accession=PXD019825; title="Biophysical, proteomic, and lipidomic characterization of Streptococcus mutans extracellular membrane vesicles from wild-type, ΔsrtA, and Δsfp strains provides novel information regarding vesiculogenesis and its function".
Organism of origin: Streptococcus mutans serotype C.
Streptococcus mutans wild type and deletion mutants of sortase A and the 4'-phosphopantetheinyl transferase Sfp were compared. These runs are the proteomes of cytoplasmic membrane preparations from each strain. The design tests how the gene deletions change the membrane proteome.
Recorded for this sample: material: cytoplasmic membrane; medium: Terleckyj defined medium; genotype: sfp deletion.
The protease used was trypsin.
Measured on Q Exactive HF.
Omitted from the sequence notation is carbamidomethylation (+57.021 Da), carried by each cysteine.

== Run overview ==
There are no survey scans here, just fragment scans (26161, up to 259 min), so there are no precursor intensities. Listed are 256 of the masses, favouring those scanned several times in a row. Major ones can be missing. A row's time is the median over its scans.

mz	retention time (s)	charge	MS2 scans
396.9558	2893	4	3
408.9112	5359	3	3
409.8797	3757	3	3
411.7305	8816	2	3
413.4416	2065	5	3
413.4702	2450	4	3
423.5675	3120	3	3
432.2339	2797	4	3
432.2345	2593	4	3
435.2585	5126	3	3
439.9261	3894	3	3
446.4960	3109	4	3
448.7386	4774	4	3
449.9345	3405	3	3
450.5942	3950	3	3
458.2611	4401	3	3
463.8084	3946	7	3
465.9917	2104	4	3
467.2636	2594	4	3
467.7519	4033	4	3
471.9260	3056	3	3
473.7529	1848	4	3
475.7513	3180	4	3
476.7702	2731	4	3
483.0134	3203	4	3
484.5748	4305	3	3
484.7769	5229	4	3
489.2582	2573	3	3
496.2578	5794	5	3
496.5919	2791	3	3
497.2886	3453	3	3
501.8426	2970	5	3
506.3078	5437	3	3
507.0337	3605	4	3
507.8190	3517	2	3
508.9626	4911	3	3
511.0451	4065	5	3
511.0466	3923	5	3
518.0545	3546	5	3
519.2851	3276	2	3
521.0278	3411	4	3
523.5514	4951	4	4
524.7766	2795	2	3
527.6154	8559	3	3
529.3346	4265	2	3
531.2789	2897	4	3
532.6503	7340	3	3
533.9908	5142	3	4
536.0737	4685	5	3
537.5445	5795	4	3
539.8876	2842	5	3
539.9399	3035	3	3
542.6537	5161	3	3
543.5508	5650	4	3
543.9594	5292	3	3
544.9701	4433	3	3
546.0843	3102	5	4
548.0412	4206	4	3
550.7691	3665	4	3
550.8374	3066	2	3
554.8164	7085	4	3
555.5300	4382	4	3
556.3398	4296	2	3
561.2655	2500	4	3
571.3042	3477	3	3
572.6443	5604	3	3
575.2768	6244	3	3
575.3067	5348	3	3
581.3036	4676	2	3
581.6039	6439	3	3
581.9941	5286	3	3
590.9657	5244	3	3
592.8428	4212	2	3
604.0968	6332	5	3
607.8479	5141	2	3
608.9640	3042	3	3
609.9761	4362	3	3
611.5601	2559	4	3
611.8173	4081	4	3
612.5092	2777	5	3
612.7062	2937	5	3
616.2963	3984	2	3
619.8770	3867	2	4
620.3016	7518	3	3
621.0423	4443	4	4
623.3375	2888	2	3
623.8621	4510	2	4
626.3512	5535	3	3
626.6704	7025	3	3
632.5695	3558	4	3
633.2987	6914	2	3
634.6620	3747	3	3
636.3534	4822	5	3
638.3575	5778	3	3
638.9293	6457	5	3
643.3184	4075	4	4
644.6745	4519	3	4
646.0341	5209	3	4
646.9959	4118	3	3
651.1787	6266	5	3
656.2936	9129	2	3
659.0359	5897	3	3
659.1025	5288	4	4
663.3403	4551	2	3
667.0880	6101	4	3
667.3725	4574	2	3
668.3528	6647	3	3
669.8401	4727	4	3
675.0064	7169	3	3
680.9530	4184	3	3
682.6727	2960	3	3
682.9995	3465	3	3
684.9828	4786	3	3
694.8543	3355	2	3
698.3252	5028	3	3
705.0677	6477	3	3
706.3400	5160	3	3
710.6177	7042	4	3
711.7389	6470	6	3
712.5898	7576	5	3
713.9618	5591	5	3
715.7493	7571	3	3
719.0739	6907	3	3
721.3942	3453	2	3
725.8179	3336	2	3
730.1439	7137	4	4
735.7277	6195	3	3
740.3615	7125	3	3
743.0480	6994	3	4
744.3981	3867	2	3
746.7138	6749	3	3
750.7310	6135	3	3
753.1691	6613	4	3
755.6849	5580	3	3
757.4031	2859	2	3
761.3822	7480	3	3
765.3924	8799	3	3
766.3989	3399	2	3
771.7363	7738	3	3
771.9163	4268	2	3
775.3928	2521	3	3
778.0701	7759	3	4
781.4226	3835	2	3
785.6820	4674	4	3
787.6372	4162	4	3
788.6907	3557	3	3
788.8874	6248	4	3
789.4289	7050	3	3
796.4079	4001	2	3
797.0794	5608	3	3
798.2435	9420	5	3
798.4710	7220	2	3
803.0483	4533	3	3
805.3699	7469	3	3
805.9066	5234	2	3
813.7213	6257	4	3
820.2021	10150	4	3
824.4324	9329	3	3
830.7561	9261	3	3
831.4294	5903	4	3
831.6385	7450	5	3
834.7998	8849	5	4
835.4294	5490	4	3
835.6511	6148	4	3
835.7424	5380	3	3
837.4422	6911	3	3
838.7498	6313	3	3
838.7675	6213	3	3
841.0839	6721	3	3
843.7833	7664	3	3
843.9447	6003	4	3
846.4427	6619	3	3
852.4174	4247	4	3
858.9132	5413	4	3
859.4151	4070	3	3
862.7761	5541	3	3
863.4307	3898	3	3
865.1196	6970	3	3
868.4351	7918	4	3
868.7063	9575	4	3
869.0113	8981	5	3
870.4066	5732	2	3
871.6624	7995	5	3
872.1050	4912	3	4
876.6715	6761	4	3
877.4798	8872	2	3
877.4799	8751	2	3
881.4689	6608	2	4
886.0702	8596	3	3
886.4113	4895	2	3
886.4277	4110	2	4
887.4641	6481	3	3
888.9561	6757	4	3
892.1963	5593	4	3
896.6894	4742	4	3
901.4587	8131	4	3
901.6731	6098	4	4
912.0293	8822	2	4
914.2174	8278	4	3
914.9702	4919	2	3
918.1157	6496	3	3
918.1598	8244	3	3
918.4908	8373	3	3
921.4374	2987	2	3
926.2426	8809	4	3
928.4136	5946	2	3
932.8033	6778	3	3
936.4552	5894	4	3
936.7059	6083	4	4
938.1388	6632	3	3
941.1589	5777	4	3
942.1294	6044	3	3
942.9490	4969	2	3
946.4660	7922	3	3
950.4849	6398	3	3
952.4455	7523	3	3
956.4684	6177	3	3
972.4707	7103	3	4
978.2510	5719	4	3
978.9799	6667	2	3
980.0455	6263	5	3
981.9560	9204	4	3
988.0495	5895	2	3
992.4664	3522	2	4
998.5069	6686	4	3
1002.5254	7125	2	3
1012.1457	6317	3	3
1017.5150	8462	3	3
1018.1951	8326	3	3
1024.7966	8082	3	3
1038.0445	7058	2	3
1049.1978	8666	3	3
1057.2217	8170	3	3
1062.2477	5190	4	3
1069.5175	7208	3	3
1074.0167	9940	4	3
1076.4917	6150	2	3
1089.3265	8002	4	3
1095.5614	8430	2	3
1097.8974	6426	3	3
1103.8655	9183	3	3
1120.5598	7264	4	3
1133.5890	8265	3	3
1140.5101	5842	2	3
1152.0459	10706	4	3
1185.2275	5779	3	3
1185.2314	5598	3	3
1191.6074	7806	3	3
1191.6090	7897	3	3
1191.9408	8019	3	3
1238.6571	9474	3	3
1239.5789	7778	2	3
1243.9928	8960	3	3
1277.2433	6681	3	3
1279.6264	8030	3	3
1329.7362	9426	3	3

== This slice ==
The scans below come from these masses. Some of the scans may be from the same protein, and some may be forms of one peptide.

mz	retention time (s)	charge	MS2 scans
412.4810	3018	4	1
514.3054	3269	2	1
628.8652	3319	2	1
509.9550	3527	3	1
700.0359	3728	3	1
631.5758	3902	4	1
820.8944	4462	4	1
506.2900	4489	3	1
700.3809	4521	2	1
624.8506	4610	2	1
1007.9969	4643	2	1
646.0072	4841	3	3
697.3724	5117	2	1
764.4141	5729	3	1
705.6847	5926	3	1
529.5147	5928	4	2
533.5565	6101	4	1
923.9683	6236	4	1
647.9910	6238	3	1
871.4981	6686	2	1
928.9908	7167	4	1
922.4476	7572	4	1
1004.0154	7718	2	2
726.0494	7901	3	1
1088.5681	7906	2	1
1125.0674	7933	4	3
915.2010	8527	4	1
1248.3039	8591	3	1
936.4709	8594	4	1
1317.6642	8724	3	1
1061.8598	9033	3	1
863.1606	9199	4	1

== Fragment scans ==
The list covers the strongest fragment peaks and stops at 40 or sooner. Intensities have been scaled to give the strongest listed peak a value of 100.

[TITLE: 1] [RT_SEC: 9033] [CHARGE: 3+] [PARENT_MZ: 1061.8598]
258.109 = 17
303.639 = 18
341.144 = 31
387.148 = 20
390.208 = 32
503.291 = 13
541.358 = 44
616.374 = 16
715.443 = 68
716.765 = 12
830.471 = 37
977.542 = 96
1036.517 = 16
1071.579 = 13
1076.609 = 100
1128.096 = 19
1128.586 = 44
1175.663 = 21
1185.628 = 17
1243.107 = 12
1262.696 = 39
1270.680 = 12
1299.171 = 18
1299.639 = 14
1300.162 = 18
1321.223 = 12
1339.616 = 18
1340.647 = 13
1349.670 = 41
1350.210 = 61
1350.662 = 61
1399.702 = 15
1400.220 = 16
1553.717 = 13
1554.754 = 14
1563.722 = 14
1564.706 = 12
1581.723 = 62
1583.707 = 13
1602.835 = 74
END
Proposed peptide: EAGEVTLNDAIFGIEPNESVVFDVIISQR + a sodium ion in place of a proton (+21.982 Da) (site open) (prob. 90%)
From: Large ribosomal subunit protein uL4 (rplD, A0AAX1K1J5)
Annotation: 258.109 [b3] | 341.144 [int. PNE] | 387.148 [b4] | 390.208 [y3] | 503.291 [y4] | 616.374 [y5] | 715.443 [y6] | 830.471 [y7] | 977.542 [y8] | 1076.609 [y9] | 1128.096 [y20 2+] | 1175.663 [y10] | 1262.696 [y11] | 1299.171 [y23 2+] | 1299.639 [b13-H2O] | 1349.670 [y24 2+] | 1563.722 [b15-H2O] | 1564.706 [b15-NH3] | 1581.723 [b15] | 1602.835 [y14]

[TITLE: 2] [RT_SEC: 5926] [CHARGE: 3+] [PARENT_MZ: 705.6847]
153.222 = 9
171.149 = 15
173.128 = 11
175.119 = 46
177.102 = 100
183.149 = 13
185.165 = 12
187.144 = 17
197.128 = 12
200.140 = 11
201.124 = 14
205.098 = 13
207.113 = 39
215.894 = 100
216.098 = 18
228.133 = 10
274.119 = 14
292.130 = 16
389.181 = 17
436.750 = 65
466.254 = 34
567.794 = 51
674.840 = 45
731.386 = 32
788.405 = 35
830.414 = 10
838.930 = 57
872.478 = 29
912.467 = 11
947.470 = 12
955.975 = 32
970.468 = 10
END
Proposed peptide: GFSFTNLVDFDALYGHRR (prob. 99%)
From: Phosphopentomutase (deoB, Q8DTU0)
Annotation: 175.119 [y1] | 177.102 [a2] | 200.140 [int. NL-CO] | 205.098 [b2] | 216.098 [int. TN] | 228.133 [int. NL] | 274.119 [b3-H2O] | 292.130 [b3] | 436.750 [y7 2+] | 567.794 [y9 2+] | 674.840 [y11 2+] | 731.386 [y12 2+] | 788.405 [y13 2+] | 830.414 [y14-NH3 2+] | 838.930 [y14 2+] | 872.478 [y7] | 912.467 [y15 2+] | 947.470 [y16-NH3 2+] | 955.975 [y16 2+]

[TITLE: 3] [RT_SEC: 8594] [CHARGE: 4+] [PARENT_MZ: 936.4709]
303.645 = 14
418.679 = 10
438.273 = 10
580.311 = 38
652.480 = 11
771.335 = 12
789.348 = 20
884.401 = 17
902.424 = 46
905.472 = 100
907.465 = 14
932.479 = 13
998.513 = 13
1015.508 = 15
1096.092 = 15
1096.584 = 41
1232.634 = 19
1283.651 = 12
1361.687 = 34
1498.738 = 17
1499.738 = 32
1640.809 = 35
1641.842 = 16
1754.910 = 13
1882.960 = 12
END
Proposed peptide: QMETGELIIYTSADPVLQIAAHEDVIPLDELYR (prob. 90%)
From: Phosphopentomutase (deoB, Q8DTU0)
Annotation: 580.311 [y4] | 771.335 [b7-H2O] | 789.348 [b7] | 884.401 [b8-H2O] | 902.424 [b8] | 905.472 [y7] | 932.479 [y16-H2O 2+] | 1015.508 [b9] | 1096.092 [y19 2+] | 1232.634 [y10] | 1361.687 [y11] | 1498.738 [y12] | 1640.809 [y14]

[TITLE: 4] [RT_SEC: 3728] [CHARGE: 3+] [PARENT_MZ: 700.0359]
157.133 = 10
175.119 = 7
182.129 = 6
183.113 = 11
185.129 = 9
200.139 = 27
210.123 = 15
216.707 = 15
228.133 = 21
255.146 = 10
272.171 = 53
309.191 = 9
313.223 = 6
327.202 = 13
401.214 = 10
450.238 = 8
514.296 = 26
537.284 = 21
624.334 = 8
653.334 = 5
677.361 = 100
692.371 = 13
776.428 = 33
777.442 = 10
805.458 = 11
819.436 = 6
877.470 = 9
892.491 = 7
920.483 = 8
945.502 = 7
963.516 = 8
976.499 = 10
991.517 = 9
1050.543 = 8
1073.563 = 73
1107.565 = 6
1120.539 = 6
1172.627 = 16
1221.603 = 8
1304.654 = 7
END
Proposed peptide: IAGVVHDISASGNTVYIEPR (prob. 99%)
From: a variant or close relative of Endonuclease MutS2 (mutS2, Q8DSD1)
Annotation: 157.133 [a2] | 175.119 [y1] | 185.129 [b2] | 255.146 [y2-NH3] | 272.171 [y2] | 401.214 [y3] | 514.296 [y4] | 653.334 [b14-NH3 2+] | 677.361 [y5] | 692.371 [b7] | 776.428 [y6] | 805.458 [b8] | 877.470 [y7] | 892.491 [b9] | 945.502 [b10-H2O] | 963.516 [b10] | 991.517 [y8] | 1050.543 [b11] | 1107.565 [b12] | 1221.603 [b13] | 1304.654 [b14-H2O]
Probably mixed in: QVVPGDQLIMTAK (2+, m/z 700.38): 228.133 [b2] | 327.202 [b3] | 450.238 [y4] | 1073.563 [y10] | 1172.627 [y11]

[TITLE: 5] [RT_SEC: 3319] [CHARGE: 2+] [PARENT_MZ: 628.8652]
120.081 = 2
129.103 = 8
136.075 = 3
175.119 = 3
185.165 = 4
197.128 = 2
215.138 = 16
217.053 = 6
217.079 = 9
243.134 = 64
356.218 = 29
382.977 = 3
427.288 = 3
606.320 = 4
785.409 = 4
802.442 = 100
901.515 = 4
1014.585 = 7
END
Proposed peptide: LELVPVTTQTR (prob. 99%)
From: Transporter substrate-binding domain-containing protein (IGS65_001110, A0AAX1K2U7)
Annotation: 175.119 [y1] | 197.128 [int. VP] | 215.138 [a2] | 243.134 [b2] | 356.218 [b3] | 606.320 [y5] | 785.409 [y7-NH3] | 802.442 [y7] | 901.515 [y8] | 1014.585 [y9]

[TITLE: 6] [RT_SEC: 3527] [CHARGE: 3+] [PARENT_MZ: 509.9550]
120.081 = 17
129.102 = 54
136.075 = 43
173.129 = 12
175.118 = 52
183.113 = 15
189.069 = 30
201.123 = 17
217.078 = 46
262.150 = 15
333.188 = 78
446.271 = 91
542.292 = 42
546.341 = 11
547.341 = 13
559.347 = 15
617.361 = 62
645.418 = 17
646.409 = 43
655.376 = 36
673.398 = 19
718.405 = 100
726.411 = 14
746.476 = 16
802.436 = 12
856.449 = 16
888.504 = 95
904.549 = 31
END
Proposed peptide: KQGDLLAENLIASR (prob. 99%)
From: Endonuclease MutS2 (mutS2, Q8DSD1)
Annotation: 120.081 [b2-H2O 2+] | 175.118 [y1] | 262.150 [y2] | 333.188 [y3] | 446.271 [y4] | 542.292 [b5] | 655.376 [b6] | 673.398 [y6] | 726.411 [b7] | 802.436 [y7] | 856.449 [y8-NH3]

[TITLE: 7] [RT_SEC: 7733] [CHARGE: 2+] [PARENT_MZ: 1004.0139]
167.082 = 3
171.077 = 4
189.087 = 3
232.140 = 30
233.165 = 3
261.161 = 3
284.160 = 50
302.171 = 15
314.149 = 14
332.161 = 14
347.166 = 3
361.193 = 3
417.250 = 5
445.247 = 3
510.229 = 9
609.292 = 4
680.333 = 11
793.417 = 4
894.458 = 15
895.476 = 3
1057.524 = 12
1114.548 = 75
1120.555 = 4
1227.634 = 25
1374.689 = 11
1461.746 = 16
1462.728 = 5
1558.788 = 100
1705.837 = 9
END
Proposed peptide: STIFPSFIGYTIAVYDGR (prob. 99%)
From: Small ribosomal subunit protein uS19 (rpsS, A0AAX1K100)
Annotation: 171.077 [b2-H2O] | 189.087 [b2] | 232.140 [y2] | 233.165 [int. IF-CO] | 261.161 [int. IF] | 284.160 [b3-H2O] | 302.171 [b3] | 314.149 [int. FPS-H2O] | 332.161 [int. FPS] | 347.166 [y3] | 510.229 [y4] | 609.292 [y5] | 680.333 [y6] | 793.417 [y7] | 894.458 [y8] | 1057.524 [y9] | 1114.548 [y10] | 1227.634 [y11] | 1374.689 [y12] | 1461.746 [y13] | 1558.788 [y14] | 1705.837 [y15]

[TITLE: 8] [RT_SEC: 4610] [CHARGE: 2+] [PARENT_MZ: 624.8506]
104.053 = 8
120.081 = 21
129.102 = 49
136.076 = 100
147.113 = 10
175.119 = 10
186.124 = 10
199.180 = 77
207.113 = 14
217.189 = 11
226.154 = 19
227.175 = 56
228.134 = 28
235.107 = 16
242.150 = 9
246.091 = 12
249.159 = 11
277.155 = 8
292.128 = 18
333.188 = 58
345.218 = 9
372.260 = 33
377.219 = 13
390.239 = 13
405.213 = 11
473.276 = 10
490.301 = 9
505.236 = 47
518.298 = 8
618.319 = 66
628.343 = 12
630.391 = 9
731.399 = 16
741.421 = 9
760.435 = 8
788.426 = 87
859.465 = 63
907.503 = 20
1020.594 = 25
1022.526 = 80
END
Proposed peptide: LLYAGILGDTGR (prob. 99%)
From: Probable bifunctional oligoribonuclease and PAP phosphatase NrnA (nrnA, Q8DTN6)
Annotation: 136.076 [Imm-Y] | 175.119 [y1] | 199.180 [a2] | 207.113 [int. YA-CO] | 227.175 [b2] | 235.107 [int. YA] | 242.150 [int. AGI] | 249.159 [int. LY-CO] | 277.155 [int. LY] | 292.128 [int. YAG] | 333.188 [y3] | 390.239 [b3] | 405.213 [int. LYAG] | 490.301 [a5] | 505.236 [y5] | 518.298 [b5] | 618.319 [y6] | 731.399 [y7] | 788.426 [y8] | 859.465 [y9] | 1022.526 [y10]

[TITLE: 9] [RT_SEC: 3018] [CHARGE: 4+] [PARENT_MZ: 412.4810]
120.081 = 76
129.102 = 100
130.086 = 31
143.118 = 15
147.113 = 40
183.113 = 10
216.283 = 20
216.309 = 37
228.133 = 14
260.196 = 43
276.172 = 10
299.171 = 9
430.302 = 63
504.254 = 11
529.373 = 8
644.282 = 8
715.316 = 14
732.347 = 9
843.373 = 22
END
Proposed peptide: FKDGRWEAQVGLIK (prob. 90%)
From: Endonuclease MutS2 (mutS2, Q8DSD1)
Annotation: 120.081 [Imm-F] | 129.102 [y1-H2O] | 130.086 [y1-NH3] | 147.113 [y1] | 228.133 [int. QV] | 260.196 [y2] | 276.172 [b2] | 299.171 [int. AQV] | 430.302 [y4] | 529.373 [y5]

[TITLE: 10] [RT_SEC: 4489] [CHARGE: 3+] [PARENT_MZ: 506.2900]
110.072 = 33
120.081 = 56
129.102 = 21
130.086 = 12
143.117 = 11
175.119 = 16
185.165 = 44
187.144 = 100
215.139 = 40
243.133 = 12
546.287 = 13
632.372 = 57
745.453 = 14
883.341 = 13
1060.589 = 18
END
Proposed peptide: TILEDSLISEIKR (prob. 90%)
From: Glutamate synthase large subunit (gltB, A0AAX1K0V6)
Annotation: 175.119 [y1] | 187.144 [a2] | 215.139 [b2] | 243.133 [int. LE] | 632.372 [y5] | 745.453 [y6] | 1060.589 [y9]

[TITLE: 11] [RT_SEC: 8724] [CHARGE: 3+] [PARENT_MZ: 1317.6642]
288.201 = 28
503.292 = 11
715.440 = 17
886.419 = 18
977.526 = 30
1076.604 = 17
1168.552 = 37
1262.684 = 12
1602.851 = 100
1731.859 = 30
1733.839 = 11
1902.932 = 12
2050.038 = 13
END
Compared with scan 1, the neutral mass is about 767.41 Da heavier. Recurring here: that scan's y4, y6, y8, y9, y11 and y14.
Proposed peptide: LFDQTGKEAGEVTLNDAIFGIEPNESVVFDVIISQR (prob. 60%)
From: Large ribosomal subunit protein uL4 (rplD, A0AAX1K1J5), if the peptide is right
Annotation: 503.292 [y4] | 715.440 [y6] | 886.419 [b17-H2O 2+] | 977.526 [y8] | 1076.604 [y9] | 1262.684 [y11] | 1602.851 [y14] | 1731.859 [y15] | 1902.932 [b18] | 2050.038 [b19]

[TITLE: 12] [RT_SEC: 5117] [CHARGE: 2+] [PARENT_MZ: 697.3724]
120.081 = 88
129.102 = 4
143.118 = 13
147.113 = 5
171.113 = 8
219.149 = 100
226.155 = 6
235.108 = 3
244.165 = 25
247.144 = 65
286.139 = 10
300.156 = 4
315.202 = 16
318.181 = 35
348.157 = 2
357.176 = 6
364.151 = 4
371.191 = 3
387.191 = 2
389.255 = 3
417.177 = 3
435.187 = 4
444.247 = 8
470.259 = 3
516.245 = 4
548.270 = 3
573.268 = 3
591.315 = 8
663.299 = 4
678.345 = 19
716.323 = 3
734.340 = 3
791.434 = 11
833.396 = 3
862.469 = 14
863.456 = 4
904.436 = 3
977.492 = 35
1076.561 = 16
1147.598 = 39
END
Proposed peptide: FVAVDALSFEAPK (prob. 99%)
From: Large ribosomal subunit protein uL4 (rplD, A0AAX1K1J5)
Annotation: 120.081 [Imm-F] | 129.102 [y1-H2O] | 143.118 [int. VA-CO] | 147.113 [y1] | 171.113 [int. VA] | 219.149 [a2] | 226.155 [y2-H2O] | 235.108 [int. SF] | 244.165 [y2] | 247.144 [b2] | 286.139 [int. AVD] | 300.156 [int. DAL] | 315.202 [y3] | 318.181 [b3] | 348.157 [int. FEA] | 357.176 [int. AVDA] | 364.151 [int. SFE] | 435.187 [int. SFEA] | 444.247 [y4] | 591.315 [y5] | 678.345 [y6] | 791.434 [y7] | 862.469 [y8] | 977.492 [y9] | 1076.561 [y10] | 1147.598 [y11]

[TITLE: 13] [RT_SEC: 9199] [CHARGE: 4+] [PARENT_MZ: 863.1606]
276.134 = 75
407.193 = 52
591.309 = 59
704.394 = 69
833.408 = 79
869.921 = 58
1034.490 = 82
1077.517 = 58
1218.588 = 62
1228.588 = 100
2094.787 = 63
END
Proposed peptide: SFAEIADVAQIFQEYASFGFGHSQDISESLR (prob. 60%)
From: Endonuclease MutS2 (mutS2, Q8DSD1), if the peptide is right
Annotation: 276.134 [int. FQ] | 591.309 [y5] | 704.394 [y6] | 833.408 [b8] | 1228.588 [y11]

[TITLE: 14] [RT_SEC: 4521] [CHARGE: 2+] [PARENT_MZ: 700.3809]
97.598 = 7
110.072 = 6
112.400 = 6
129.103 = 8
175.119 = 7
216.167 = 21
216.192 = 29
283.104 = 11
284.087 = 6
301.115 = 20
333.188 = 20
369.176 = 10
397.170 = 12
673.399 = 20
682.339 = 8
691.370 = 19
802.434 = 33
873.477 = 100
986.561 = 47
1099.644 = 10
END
Compared with scan 6, this peptide measures about 128.10 Da lighter. Recurring here: scan 6's y1, y3, y6 and y7.
Proposed peptide: QGDLLAENLIASR (prob. 99%)
From: Endonuclease MutS2 (mutS2, Q8DSD1)
Annotation: 175.119 [y1] | 283.104 [b3-H2O] | 284.087 [b3-NH3] | 301.115 [b3] | 333.188 [y3] | 397.170 [b4-NH3] | 673.399 [y6] | 691.370 [precursor-H2O 2+] | 802.434 [y7] | 873.477 [y8] | 986.561 [y9] | 1099.644 [y10]

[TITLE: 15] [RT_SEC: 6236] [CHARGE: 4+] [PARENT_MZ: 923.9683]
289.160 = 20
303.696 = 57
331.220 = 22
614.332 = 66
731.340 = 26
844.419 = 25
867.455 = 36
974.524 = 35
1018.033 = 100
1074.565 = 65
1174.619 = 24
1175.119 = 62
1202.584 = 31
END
Proposed peptide: TQIEMLQEDGSIAELSTLSPLVHTLSGTTHGDRR (prob. 60%)
From: a variant or close relative of HD domain-containing protein (IGS65_004430, A0AAX1K4K8), if the peptide is right
Annotation: 331.220 [y2] | 844.419 [b7] | 867.455 [y16 2+] | 974.524 [y18 2+] | 1018.033 [y19 2+] | 1074.565 [y20 2+] | 1174.619 [y22 2+] | 1175.119 [y22 2+ M+1]

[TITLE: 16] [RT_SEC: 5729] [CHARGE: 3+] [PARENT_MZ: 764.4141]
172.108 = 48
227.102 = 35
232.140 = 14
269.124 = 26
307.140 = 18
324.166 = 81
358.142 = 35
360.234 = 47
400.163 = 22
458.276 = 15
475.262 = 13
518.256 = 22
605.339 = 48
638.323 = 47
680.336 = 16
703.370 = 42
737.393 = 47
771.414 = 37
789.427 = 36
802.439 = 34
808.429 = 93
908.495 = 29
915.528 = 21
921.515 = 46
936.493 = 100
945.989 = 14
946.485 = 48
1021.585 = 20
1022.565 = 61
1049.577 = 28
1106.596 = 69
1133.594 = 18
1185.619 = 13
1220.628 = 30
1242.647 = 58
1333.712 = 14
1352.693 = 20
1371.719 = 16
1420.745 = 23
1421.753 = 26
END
Proposed peptide: RSTIFPSFIGYTIAVYDGRK (prob. 99%)
From: Small ribosomal subunit protein uS19 (rpsS, A0AAX1K100)
Annotation: 172.108 [y3-NH3 2+] | 360.234 [y3] | 458.276 [b4] | 475.262 [y4] | 605.339 [b5] | 638.323 [y5] | 737.393 [y6] | 771.414 [b7-H2O] | 789.427 [b7] | 808.429 [y7] | 908.495 [a8] | 921.515 [y8] | 936.493 [b8] | 1021.585 [a9] | 1022.565 [y9] | 1049.577 [b9] | 1106.596 [b10] | 1185.619 [y10] | 1242.647 [y11] | 1352.693 [b12-H2O]

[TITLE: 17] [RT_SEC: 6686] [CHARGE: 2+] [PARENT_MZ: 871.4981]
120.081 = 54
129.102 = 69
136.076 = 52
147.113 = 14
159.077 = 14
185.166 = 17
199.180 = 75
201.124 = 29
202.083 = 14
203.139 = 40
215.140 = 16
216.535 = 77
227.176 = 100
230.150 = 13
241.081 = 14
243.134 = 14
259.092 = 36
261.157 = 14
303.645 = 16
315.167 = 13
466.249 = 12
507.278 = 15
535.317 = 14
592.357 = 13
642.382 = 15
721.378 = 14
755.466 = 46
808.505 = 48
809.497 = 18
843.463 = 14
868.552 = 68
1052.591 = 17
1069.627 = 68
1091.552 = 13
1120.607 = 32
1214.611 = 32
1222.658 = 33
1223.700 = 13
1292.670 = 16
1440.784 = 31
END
Proposed peptide: LLVTKEAISNIEEVLA (prob. 90%)
From: Large ribosomal subunit protein uL4 (rplD, A0AAX1K1J5)
Annotation: 199.180 [a2] | 203.139 [y2] | 227.176 [b2] | 315.167 [int. ISN] | 535.317 [b10 2+] | 755.466 [b7] | 868.552 [b8] | 1052.591 [b10-NH3] | 1069.627 [b10] | 1440.784 [b13]

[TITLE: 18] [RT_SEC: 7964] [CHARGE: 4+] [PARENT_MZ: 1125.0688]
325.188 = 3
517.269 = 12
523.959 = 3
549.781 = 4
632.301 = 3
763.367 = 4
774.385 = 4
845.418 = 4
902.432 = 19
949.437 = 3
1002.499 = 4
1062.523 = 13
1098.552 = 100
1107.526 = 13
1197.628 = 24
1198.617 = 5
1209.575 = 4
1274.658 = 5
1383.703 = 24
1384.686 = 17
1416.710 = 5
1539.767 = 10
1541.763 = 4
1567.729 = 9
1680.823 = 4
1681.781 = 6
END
Proposed peptide: unassigned

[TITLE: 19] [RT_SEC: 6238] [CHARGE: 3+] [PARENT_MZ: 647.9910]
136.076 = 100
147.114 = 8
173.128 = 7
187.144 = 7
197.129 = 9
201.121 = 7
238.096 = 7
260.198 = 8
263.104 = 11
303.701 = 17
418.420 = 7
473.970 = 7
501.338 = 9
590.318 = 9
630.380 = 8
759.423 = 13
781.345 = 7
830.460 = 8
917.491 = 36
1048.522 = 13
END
Proposed peptide: FGVNAEYLMSAEELQIK (prob. 99%)
From: Glutamate synthase large subunit (gltB, A0AAX1K0V6)
Annotation: 136.076 [Imm-Y] | 147.114 [y1] | 260.198 [y2] | 501.338 [y4] | 630.380 [y5] | 759.423 [y6] | 781.345 [b7] | 830.460 [y7] | 917.491 [y8] | 1048.522 [y9]

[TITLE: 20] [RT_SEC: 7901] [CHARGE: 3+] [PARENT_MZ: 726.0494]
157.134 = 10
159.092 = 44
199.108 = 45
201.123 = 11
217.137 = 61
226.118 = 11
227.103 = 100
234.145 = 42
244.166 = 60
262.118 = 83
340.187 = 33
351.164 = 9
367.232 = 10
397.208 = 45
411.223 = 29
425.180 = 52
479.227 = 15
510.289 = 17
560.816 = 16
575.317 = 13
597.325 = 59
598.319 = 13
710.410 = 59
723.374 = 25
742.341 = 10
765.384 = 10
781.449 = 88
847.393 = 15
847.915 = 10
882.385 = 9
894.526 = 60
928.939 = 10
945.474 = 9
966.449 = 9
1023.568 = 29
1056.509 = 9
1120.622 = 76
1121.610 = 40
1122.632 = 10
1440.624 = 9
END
Proposed peptide: FNYVQLGSFPELAISLYSK (prob. 99%)
From: Transporter substrate-binding domain-containing protein (IGS65_001110, A0AAX1K2U7)
Annotation: 199.108 [y3 2+] | 201.123 [int. IS] | 227.103 [int. PE] | 234.145 [y2] | 262.118 [b2] | 340.187 [int. PEL] | 397.208 [y3] | 411.223 [int. PELA] | 425.180 [b3] | 510.289 [y4] | 560.816 [y10 2+] | 597.325 [y5] | 710.410 [y6] | 765.384 [b6] | 781.449 [y7] | 894.526 [y8] | 1023.568 [y9] | 1056.509 [b9] | 1120.622 [y10]

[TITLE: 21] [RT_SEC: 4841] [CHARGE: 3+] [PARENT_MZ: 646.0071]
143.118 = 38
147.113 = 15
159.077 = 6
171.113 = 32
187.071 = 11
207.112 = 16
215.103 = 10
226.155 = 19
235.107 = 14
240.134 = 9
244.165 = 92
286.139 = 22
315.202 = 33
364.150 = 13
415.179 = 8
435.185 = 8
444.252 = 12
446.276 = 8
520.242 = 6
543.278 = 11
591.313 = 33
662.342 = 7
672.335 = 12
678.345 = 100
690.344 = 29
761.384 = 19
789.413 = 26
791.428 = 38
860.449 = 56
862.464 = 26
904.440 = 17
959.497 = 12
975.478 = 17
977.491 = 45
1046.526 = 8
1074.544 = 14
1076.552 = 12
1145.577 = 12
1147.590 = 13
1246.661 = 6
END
Against scan 12, this peptide measures about 542.27 Da heavier. Recurring here: scan 12's y3, y5, y6, y7, y8, y9, y10 and y11. Moved by the same mass: that scan's b2 to 789.413 (b7 here), b3 to 860.449 (b8 here).
Proposed peptide: VADEKFVAVDALSFEAPK (prob. 99%)
From: Large ribosomal subunit protein uL4 (rplD, A0AAX1K1J5)
Annotation: 143.118 [a2] | 147.113 [y1] | 159.077 [int. AD-CO] | 171.113 [b2] | 187.071 [int. AD] | 207.112 [int. SF-CO] | 215.103 [int. VD] | 226.155 [y2-H2O] | 235.107 [int. SF] | 244.165 [y2] | 286.139 [b3] | 315.202 [y3] | 364.150 [int. SFE] | 415.179 [b4] | 435.185 [int. SFEA] | 446.276 [int. KFVA] | 520.242 [int. DEKF] | 543.278 [b5] | 591.313 [y5] | 672.335 [b6-H2O] | 678.345 [y6] | 690.344 [b6] | 789.413 [b7] | 791.428 [y7] | 860.449 [b8] | 862.464 [y8] | 977.491 [y9] | 1074.544 [b10] | 1076.552 [y10] | 1145.577 [b11] | 1147.590 [y11] | 1246.661 [y12]

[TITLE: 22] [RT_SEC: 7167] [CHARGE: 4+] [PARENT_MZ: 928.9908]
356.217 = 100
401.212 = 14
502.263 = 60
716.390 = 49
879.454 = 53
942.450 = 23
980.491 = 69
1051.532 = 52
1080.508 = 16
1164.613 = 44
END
Proposed peptide: LELVPVTTQTREPLMDNGQVDLVIATYTITPER (prob. 90%)
From: Transporter substrate-binding domain-containing protein (IGS65_001110, A0AAX1K2U7)
Annotation: 356.217 [b3] | 401.212 [y3] | 502.263 [y4] | 716.390 [y6] | 879.454 [y7] | 980.491 [y8] | 1051.532 [y9] | 1164.613 [y10]

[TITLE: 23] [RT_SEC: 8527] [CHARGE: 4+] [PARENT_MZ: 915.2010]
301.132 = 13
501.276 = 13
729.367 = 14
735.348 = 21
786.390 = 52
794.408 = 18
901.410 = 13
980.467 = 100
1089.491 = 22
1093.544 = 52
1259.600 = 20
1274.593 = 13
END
Proposed peptide: YHYTGIAGQSFASYLTQGLEYTLIGEANDYIAK (prob. 60%)
From: Glutamate synthase large subunit (gltB, A0AAX1K0V6), if the peptide is right
Annotation: 301.132 [b2] | 735.348 [b6] | 794.408 [y7] | 980.467 [y9] | 1093.544 [y10] | 1274.593 [b23-NH3 2+]

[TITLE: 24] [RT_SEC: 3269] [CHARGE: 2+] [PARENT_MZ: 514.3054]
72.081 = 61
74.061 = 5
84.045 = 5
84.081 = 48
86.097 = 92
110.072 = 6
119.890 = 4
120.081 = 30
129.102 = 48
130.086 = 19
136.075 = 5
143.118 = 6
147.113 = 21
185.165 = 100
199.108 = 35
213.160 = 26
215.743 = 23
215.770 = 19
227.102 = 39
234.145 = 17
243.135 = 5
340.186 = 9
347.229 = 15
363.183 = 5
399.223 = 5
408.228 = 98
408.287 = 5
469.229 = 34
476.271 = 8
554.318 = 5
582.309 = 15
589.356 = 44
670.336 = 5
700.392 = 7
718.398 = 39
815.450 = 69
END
Proposed peptide: LVPEIELSK (prob. 99%)
From: Endonuclease MutS2 (mutS2, Q8DSD1)
Annotation: 72.081 [Imm-V] | 84.045 [Imm-E-H2O] | 84.081 [Imm-K-NH3] | 86.097 [Imm-L/I] | 129.102 [y1-H2O] | 130.086 [y1-NH3] | 147.113 [y1] | 185.165 [a2] | 199.108 [int. PE-CO] | 213.160 [b2] | 227.102 [int. PE] | 234.145 [y2] | 243.135 [int. EI] | 340.186 [int. PEI] | 347.229 [y3] | 399.223 [y7-H2O 2+] | 408.228 [y7 2+] | 469.229 [int. PEIE] | 476.271 [y4] | 589.356 [y5] | 700.392 [y6-H2O] | 718.398 [y6] | 815.450 [y7]

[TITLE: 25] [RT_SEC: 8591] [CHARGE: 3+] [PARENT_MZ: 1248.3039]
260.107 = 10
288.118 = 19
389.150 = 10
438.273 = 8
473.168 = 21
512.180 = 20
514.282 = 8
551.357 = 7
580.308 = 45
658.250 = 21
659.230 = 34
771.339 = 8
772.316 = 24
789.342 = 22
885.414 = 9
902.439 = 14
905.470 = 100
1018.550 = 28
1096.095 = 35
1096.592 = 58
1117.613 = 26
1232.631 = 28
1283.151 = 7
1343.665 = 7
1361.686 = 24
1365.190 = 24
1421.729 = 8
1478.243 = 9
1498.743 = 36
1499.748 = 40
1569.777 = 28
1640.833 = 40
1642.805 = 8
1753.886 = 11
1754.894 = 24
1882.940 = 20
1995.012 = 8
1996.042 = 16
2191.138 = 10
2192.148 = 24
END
Same neutral mass as scan 3, in a different charge state and at about the same time. Recurring here: that scan's b8, y4, y7, y10, y11, y12, y14 and y19 2+.
Proposed peptide: QMETGELIIYTSADPVLQIAAHEDVIPLDELYR (prob. 99%)
From: Phosphopentomutase (deoB, Q8DTU0)
Annotation: 260.107 [b2] | 288.118 [int. ETG] | 389.150 [b3] | 473.168 [b4-NH3] | 580.308 [y4] | 658.250 [b6-H2O] | 659.230 [b6-NH3] | 771.339 [b7-H2O] | 772.316 [b7-NH3] | 789.342 [b7] | 885.414 [b8-NH3] | 902.439 [b8] | 905.470 [y7] | 1018.550 [y8] | 1096.095 [y19 2+] | 1096.592 [y19 2+ M+1] | 1117.613 [y9] | 1232.631 [y10] | 1283.151 [y23 2+] | 1343.665 [y11-H2O] | 1361.686 [y11] | 1498.743 [y12] | 1499.748 [y12 M+1] | 1569.777 [y13] | 1640.833 [y14] | 1753.886 [y15] | 1995.012 [y17] | 2191.138 [y19] | 2192.148 [y19 M+1]

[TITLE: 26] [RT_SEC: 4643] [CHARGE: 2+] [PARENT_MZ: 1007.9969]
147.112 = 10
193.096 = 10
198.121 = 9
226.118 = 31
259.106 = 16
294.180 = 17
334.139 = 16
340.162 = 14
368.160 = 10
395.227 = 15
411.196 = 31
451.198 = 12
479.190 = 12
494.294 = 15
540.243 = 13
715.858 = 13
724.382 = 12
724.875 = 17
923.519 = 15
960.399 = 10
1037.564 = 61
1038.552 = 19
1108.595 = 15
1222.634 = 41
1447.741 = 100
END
Proposed peptide: EFGYAPQNAGGSGATIVTFK (prob. 99%)
From: Endonuclease MutS2 (mutS2, Q8DSD1)
Annotation: 147.112 [y1] | 198.121 [int. PQ-CO] | 226.118 [int. PQ] | 259.106 [b2-H2O] | 294.180 [y2] | 334.139 [b3] | 340.162 [int. PQN] | 368.160 [int. FGY] | 395.227 [y3] | 411.196 [int. APQN] | 479.190 [b4-H2O] | 494.294 [y4] | 715.858 [y15-NH3 2+] | 724.382 [y15 2+] | 923.519 [y9] | 1037.564 [y11] | 1108.595 [y12] | 1222.634 [y13] | 1447.741 [y15]

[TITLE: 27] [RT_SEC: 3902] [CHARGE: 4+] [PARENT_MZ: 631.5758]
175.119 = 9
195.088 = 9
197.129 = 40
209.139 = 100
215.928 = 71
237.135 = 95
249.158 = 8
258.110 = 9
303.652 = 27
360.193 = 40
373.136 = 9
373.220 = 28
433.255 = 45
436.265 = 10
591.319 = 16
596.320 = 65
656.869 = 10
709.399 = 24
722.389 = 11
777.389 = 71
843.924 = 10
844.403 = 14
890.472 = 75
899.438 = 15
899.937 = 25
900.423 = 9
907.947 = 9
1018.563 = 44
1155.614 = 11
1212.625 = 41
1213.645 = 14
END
Proposed peptide: HVPVYIQEDMVGHKLGEFAPTR (prob. 99%)
From: Small ribosomal subunit protein uS19 (rpsS, A0AAX1K100)
Annotation: 175.119 [y1] | 195.088 [int. GH] | 197.129 [int. VP] | 209.139 [a2] | 237.135 [b2] | 258.110 [int. QE] | 360.193 [int. PVY] | 373.136 [int. QED] | 373.220 [y3] | 433.255 [b4] | 436.265 [int. GHKL] | 591.319 [y5] | 596.320 [b5] | 709.399 [b6] | 777.389 [y7] | 843.924 [y15 2+] | 890.472 [y8] | 899.438 [y16-NH3 2+] | 899.937 [y16-NH3 2+ M+1] | 907.947 [y16 2+] | 1018.563 [y9] | 1155.614 [y10] | 1212.625 [y11]

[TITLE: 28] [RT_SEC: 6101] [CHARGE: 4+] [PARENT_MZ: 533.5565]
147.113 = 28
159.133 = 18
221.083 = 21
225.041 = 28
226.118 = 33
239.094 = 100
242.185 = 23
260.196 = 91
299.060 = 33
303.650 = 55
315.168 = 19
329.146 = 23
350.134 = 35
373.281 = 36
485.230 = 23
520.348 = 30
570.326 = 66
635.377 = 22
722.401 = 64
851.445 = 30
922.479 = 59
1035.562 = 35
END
Proposed peptide: LKAQEIVDKALAESDFILK (prob. 99%)
From: Endonuclease MutS2 (mutS2, Q8DSD1)
Annotation: 147.113 [y1] | 242.185 [b2] | 260.196 [y2] | 315.168 [int. DKA] | 329.146 [int. AQE] | 350.134 [int. SDF] | 373.281 [y3] | 520.348 [y4] | 570.326 [b5] | 635.377 [y5] | 722.401 [y6] | 851.445 [y7] | 922.479 [y8] | 1035.562 [y9]

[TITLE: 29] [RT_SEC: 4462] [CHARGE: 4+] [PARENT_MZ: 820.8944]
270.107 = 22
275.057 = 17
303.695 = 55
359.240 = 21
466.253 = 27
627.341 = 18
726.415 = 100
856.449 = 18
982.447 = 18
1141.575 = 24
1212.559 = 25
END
Proposed peptide: VGVKQDVPNFGYYNAETGKYEGM[Oxidation]EIDIAR as its M+1 isotope (prob. 40%); or VGVKQDVPNFGYYN[Deamidated]AETGKYEGM[Oxidation]EIDIAR (prob. 10%); or VGVKQDVPN[Deamidated]FGYYNAETGKYEGM[Oxidation]EIDIAR (prob. 10%)
Either deamidation, or the instrument picked a heavier isotope.
From: Transporter substrate-binding domain-containing protein (IGS65_001110, A0AAX1K2U7), if the peptide is right
Annotation under the best match: 359.240 [y3] | 627.341 [b6] | 726.415 [b7] | 856.449 [y8-CH4SO] | 1212.559 [y10]

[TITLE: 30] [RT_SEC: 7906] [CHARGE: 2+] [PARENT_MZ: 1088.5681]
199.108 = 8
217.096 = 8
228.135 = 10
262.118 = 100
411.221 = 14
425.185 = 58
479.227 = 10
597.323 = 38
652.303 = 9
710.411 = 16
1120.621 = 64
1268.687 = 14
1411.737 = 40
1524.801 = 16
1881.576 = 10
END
Same neutral mass as scan 20, at another charge and at about the same time. Recurring here: scan 20's b2, b3, y5, y6 and y10.
Proposed peptide: FNYVQLGSFPELAISLYSK (prob. 90%)
From: Transporter substrate-binding domain-containing protein (IGS65_001110, A0AAX1K2U7)
Annotation: 228.135 [int. VQ] | 262.118 [b2] | 411.221 [int. PELA] | 425.185 [b3] | 597.323 [y5] | 652.303 [b5] | 710.411 [y6] | 1120.621 [y10] | 1411.737 [y13] | 1524.801 [y14]

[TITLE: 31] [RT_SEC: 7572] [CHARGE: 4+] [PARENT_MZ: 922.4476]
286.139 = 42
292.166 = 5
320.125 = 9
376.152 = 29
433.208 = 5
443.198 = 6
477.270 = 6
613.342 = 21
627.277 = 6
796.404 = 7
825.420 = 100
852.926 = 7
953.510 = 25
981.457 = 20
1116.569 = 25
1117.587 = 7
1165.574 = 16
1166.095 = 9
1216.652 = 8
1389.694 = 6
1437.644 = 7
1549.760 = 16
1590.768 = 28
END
Proposed peptide: DLGFDPTYYTALHLNFDLPYDVYKPDVQNPR (prob. 90%)
From: HD domain-containing protein (IGS65_004430, A0AAX1K4K8)
Annotation: 286.139 [b3] | 292.166 [int. YK] | 320.125 [int. GFD] | 376.152 [int. PYD] | 433.208 [b4] | 477.270 [y8 2+] | 613.342 [y5] | 627.277 [b6-H2O] | 825.420 [y7] | 953.510 [y8] | 1116.569 [y9] | 1165.574 [y19 2+] | 1389.694 [y23 2+] | 1590.768 [y13]

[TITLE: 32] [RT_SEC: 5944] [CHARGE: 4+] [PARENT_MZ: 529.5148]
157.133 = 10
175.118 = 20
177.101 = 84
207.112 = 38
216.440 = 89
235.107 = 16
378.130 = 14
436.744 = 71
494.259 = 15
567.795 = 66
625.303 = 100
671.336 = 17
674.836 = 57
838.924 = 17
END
Same neutral mass as scan 2, in a different charge state and at about the same time. The peaks in common include that scan's y1, y7 2+, y9 2+, y11 2+ and y14 2+.
Proposed peptide: GFSFTNLVDFDALYGHRR (prob. 90%)
From: Phosphopentomutase (deoB, Q8DTU0)
Annotation: 175.118 [y1] | 177.101 [a2] | 207.112 [int. FS-CO] | 235.107 [int. FS] | 378.130 [int. DFD] | 436.744 [y7 2+] | 494.259 [y8 2+] | 567.795 [y9 2+] | 625.303 [y10 2+] | 671.336 [y5-NH3] | 674.836 [y11 2+] | 838.924 [y14 2+]

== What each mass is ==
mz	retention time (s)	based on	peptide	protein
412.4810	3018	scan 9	FKDGRWEAQVGLIK	mutS2
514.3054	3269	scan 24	LVPEIELSK	mutS2
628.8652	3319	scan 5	LELVPVTTQTR	Transporter substrate-binding domain-containing protein (A0AAX1K2U7)
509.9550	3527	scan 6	KQGDLLAENLIASR	mutS2
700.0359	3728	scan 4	IAGVVHDISASGNTVYIEPR	a variant or close relative of mutS2
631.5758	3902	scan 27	HVPVYIQEDMVGHKLGEFAPTR	rpsS
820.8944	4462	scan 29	VGVKQDVPNFGYYNAETGKYEGM[Oxidation]EIDIAR as its M+1 isotope (only a guess)	Transporter substrate-binding domain-containing protein (A0AAX1K2U7), if the peptide is right
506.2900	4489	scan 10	TILEDSLISEIKR	gltB
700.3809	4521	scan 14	QGDLLAENLIASR	mutS2
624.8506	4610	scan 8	LLYAGILGDTGR	nrnA
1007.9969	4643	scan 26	EFGYAPQNAGGSGATIVTFK	mutS2
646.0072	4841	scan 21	VADEKFVAVDALSFEAPK	rplD
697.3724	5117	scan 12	FVAVDALSFEAPK	rplD
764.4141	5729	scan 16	RSTIFPSFIGYTIAVYDGRK	rpsS
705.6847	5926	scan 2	GFSFTNLVDFDALYGHRR	deoB
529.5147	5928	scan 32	GFSFTNLVDFDALYGHRR	deoB
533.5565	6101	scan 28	LKAQEIVDKALAESDFILK	mutS2
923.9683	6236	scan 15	TQIEMLQEDGSIAELSTLSPLVHTLSGTTHGDRR (uncertain)	a variant or close relative of HD domain-containing protein (A0AAX1K4K8), if the peptide is right
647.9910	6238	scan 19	FGVNAEYLMSAEELQIK	gltB
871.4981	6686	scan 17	LLVTKEAISNIEEVLA	rplD
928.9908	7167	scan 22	LELVPVTTQTREPLMDNGQVDLVIATYTITPER	Transporter substrate-binding domain-containing protein (A0AAX1K2U7)
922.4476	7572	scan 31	DLGFDPTYYTALHLNFDLPYDVYKPDVQNPR	HD domain-containing protein (A0AAX1K4K8)
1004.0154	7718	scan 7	STIFPSFIGYTIAVYDGR	rpsS
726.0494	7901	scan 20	FNYVQLGSFPELAISLYSK	Transporter substrate-binding domain-containing protein (A0AAX1K2U7)
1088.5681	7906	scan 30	FNYVQLGSFPELAISLYSK	Transporter substrate-binding domain-containing protein (A0AAX1K2U7)
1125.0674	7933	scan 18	unassigned	-
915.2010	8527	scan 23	YHYTGIAGQSFASYLTQGLEYTLIGEANDYIAK (uncertain)	gltB, if the peptide is right
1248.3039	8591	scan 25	QMETGELIIYTSADPVLQIAAHEDVIPLDELYR	deoB
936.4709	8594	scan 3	QMETGELIIYTSADPVLQIAAHEDVIPLDELYR	deoB
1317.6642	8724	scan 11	LFDQTGKEAGEVTLNDAIFGIEPNESVVFDVIISQR (uncertain)	rplD, if the peptide is right
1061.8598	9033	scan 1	EAGEVTLNDAIFGIEPNESVVFDVIISQR with a sodium ion in place of a proton (+21.982 Da) (unlocalised)	rplD
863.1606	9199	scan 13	SFAEIADVAQIFQEYASFGFGHSQDISESLR (uncertain)	mutS2, if the peptide is right

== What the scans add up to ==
- Scans 1, 12, 17 and 21: 4 peptides of Large ribosomal subunit protein uL4 (rplD, A0AAX1K1J5). These scans cover residues 13-41, 118-135 and 192-207 of its 207 residues. Scan 11 may belong here too.
- Scans 2, 3, 25 and 32: 2 peptides of Phosphopentomutase (deoB, Q8DTU0). These scans cover residues 152-184 and 288-305 of its 403 residues.
- Scans 4, 6, 9, 14, 24, 26 and 28: 7 peptides of Endonuclease MutS2 (mutS2, Q8DSD1) or of its close relatives. Scan 13 may belong here too.
- Scans 5, 20, 22 and 30: 3 peptides of Transporter substrate-binding domain-containing protein (IGS65_001110, A0AAX1K2U7). These scans cover residues 85-117 and 176-194 of its 270 residues. Scan 29 may belong here too.
- Scans 7, 16 and 27: 3 peptides of Small ribosomal subunit protein uS19 (rpsS, A0AAX1K100). These scans cover residues 37-78 of its 92 residues.
- Scans 10 and 19: 2 peptides of Glutamate synthase large subunit (gltB, A0AAX1K0V6). These scans cover residues 109-121 and 914-930 of its 1505 residues. Scan 23 may belong here too.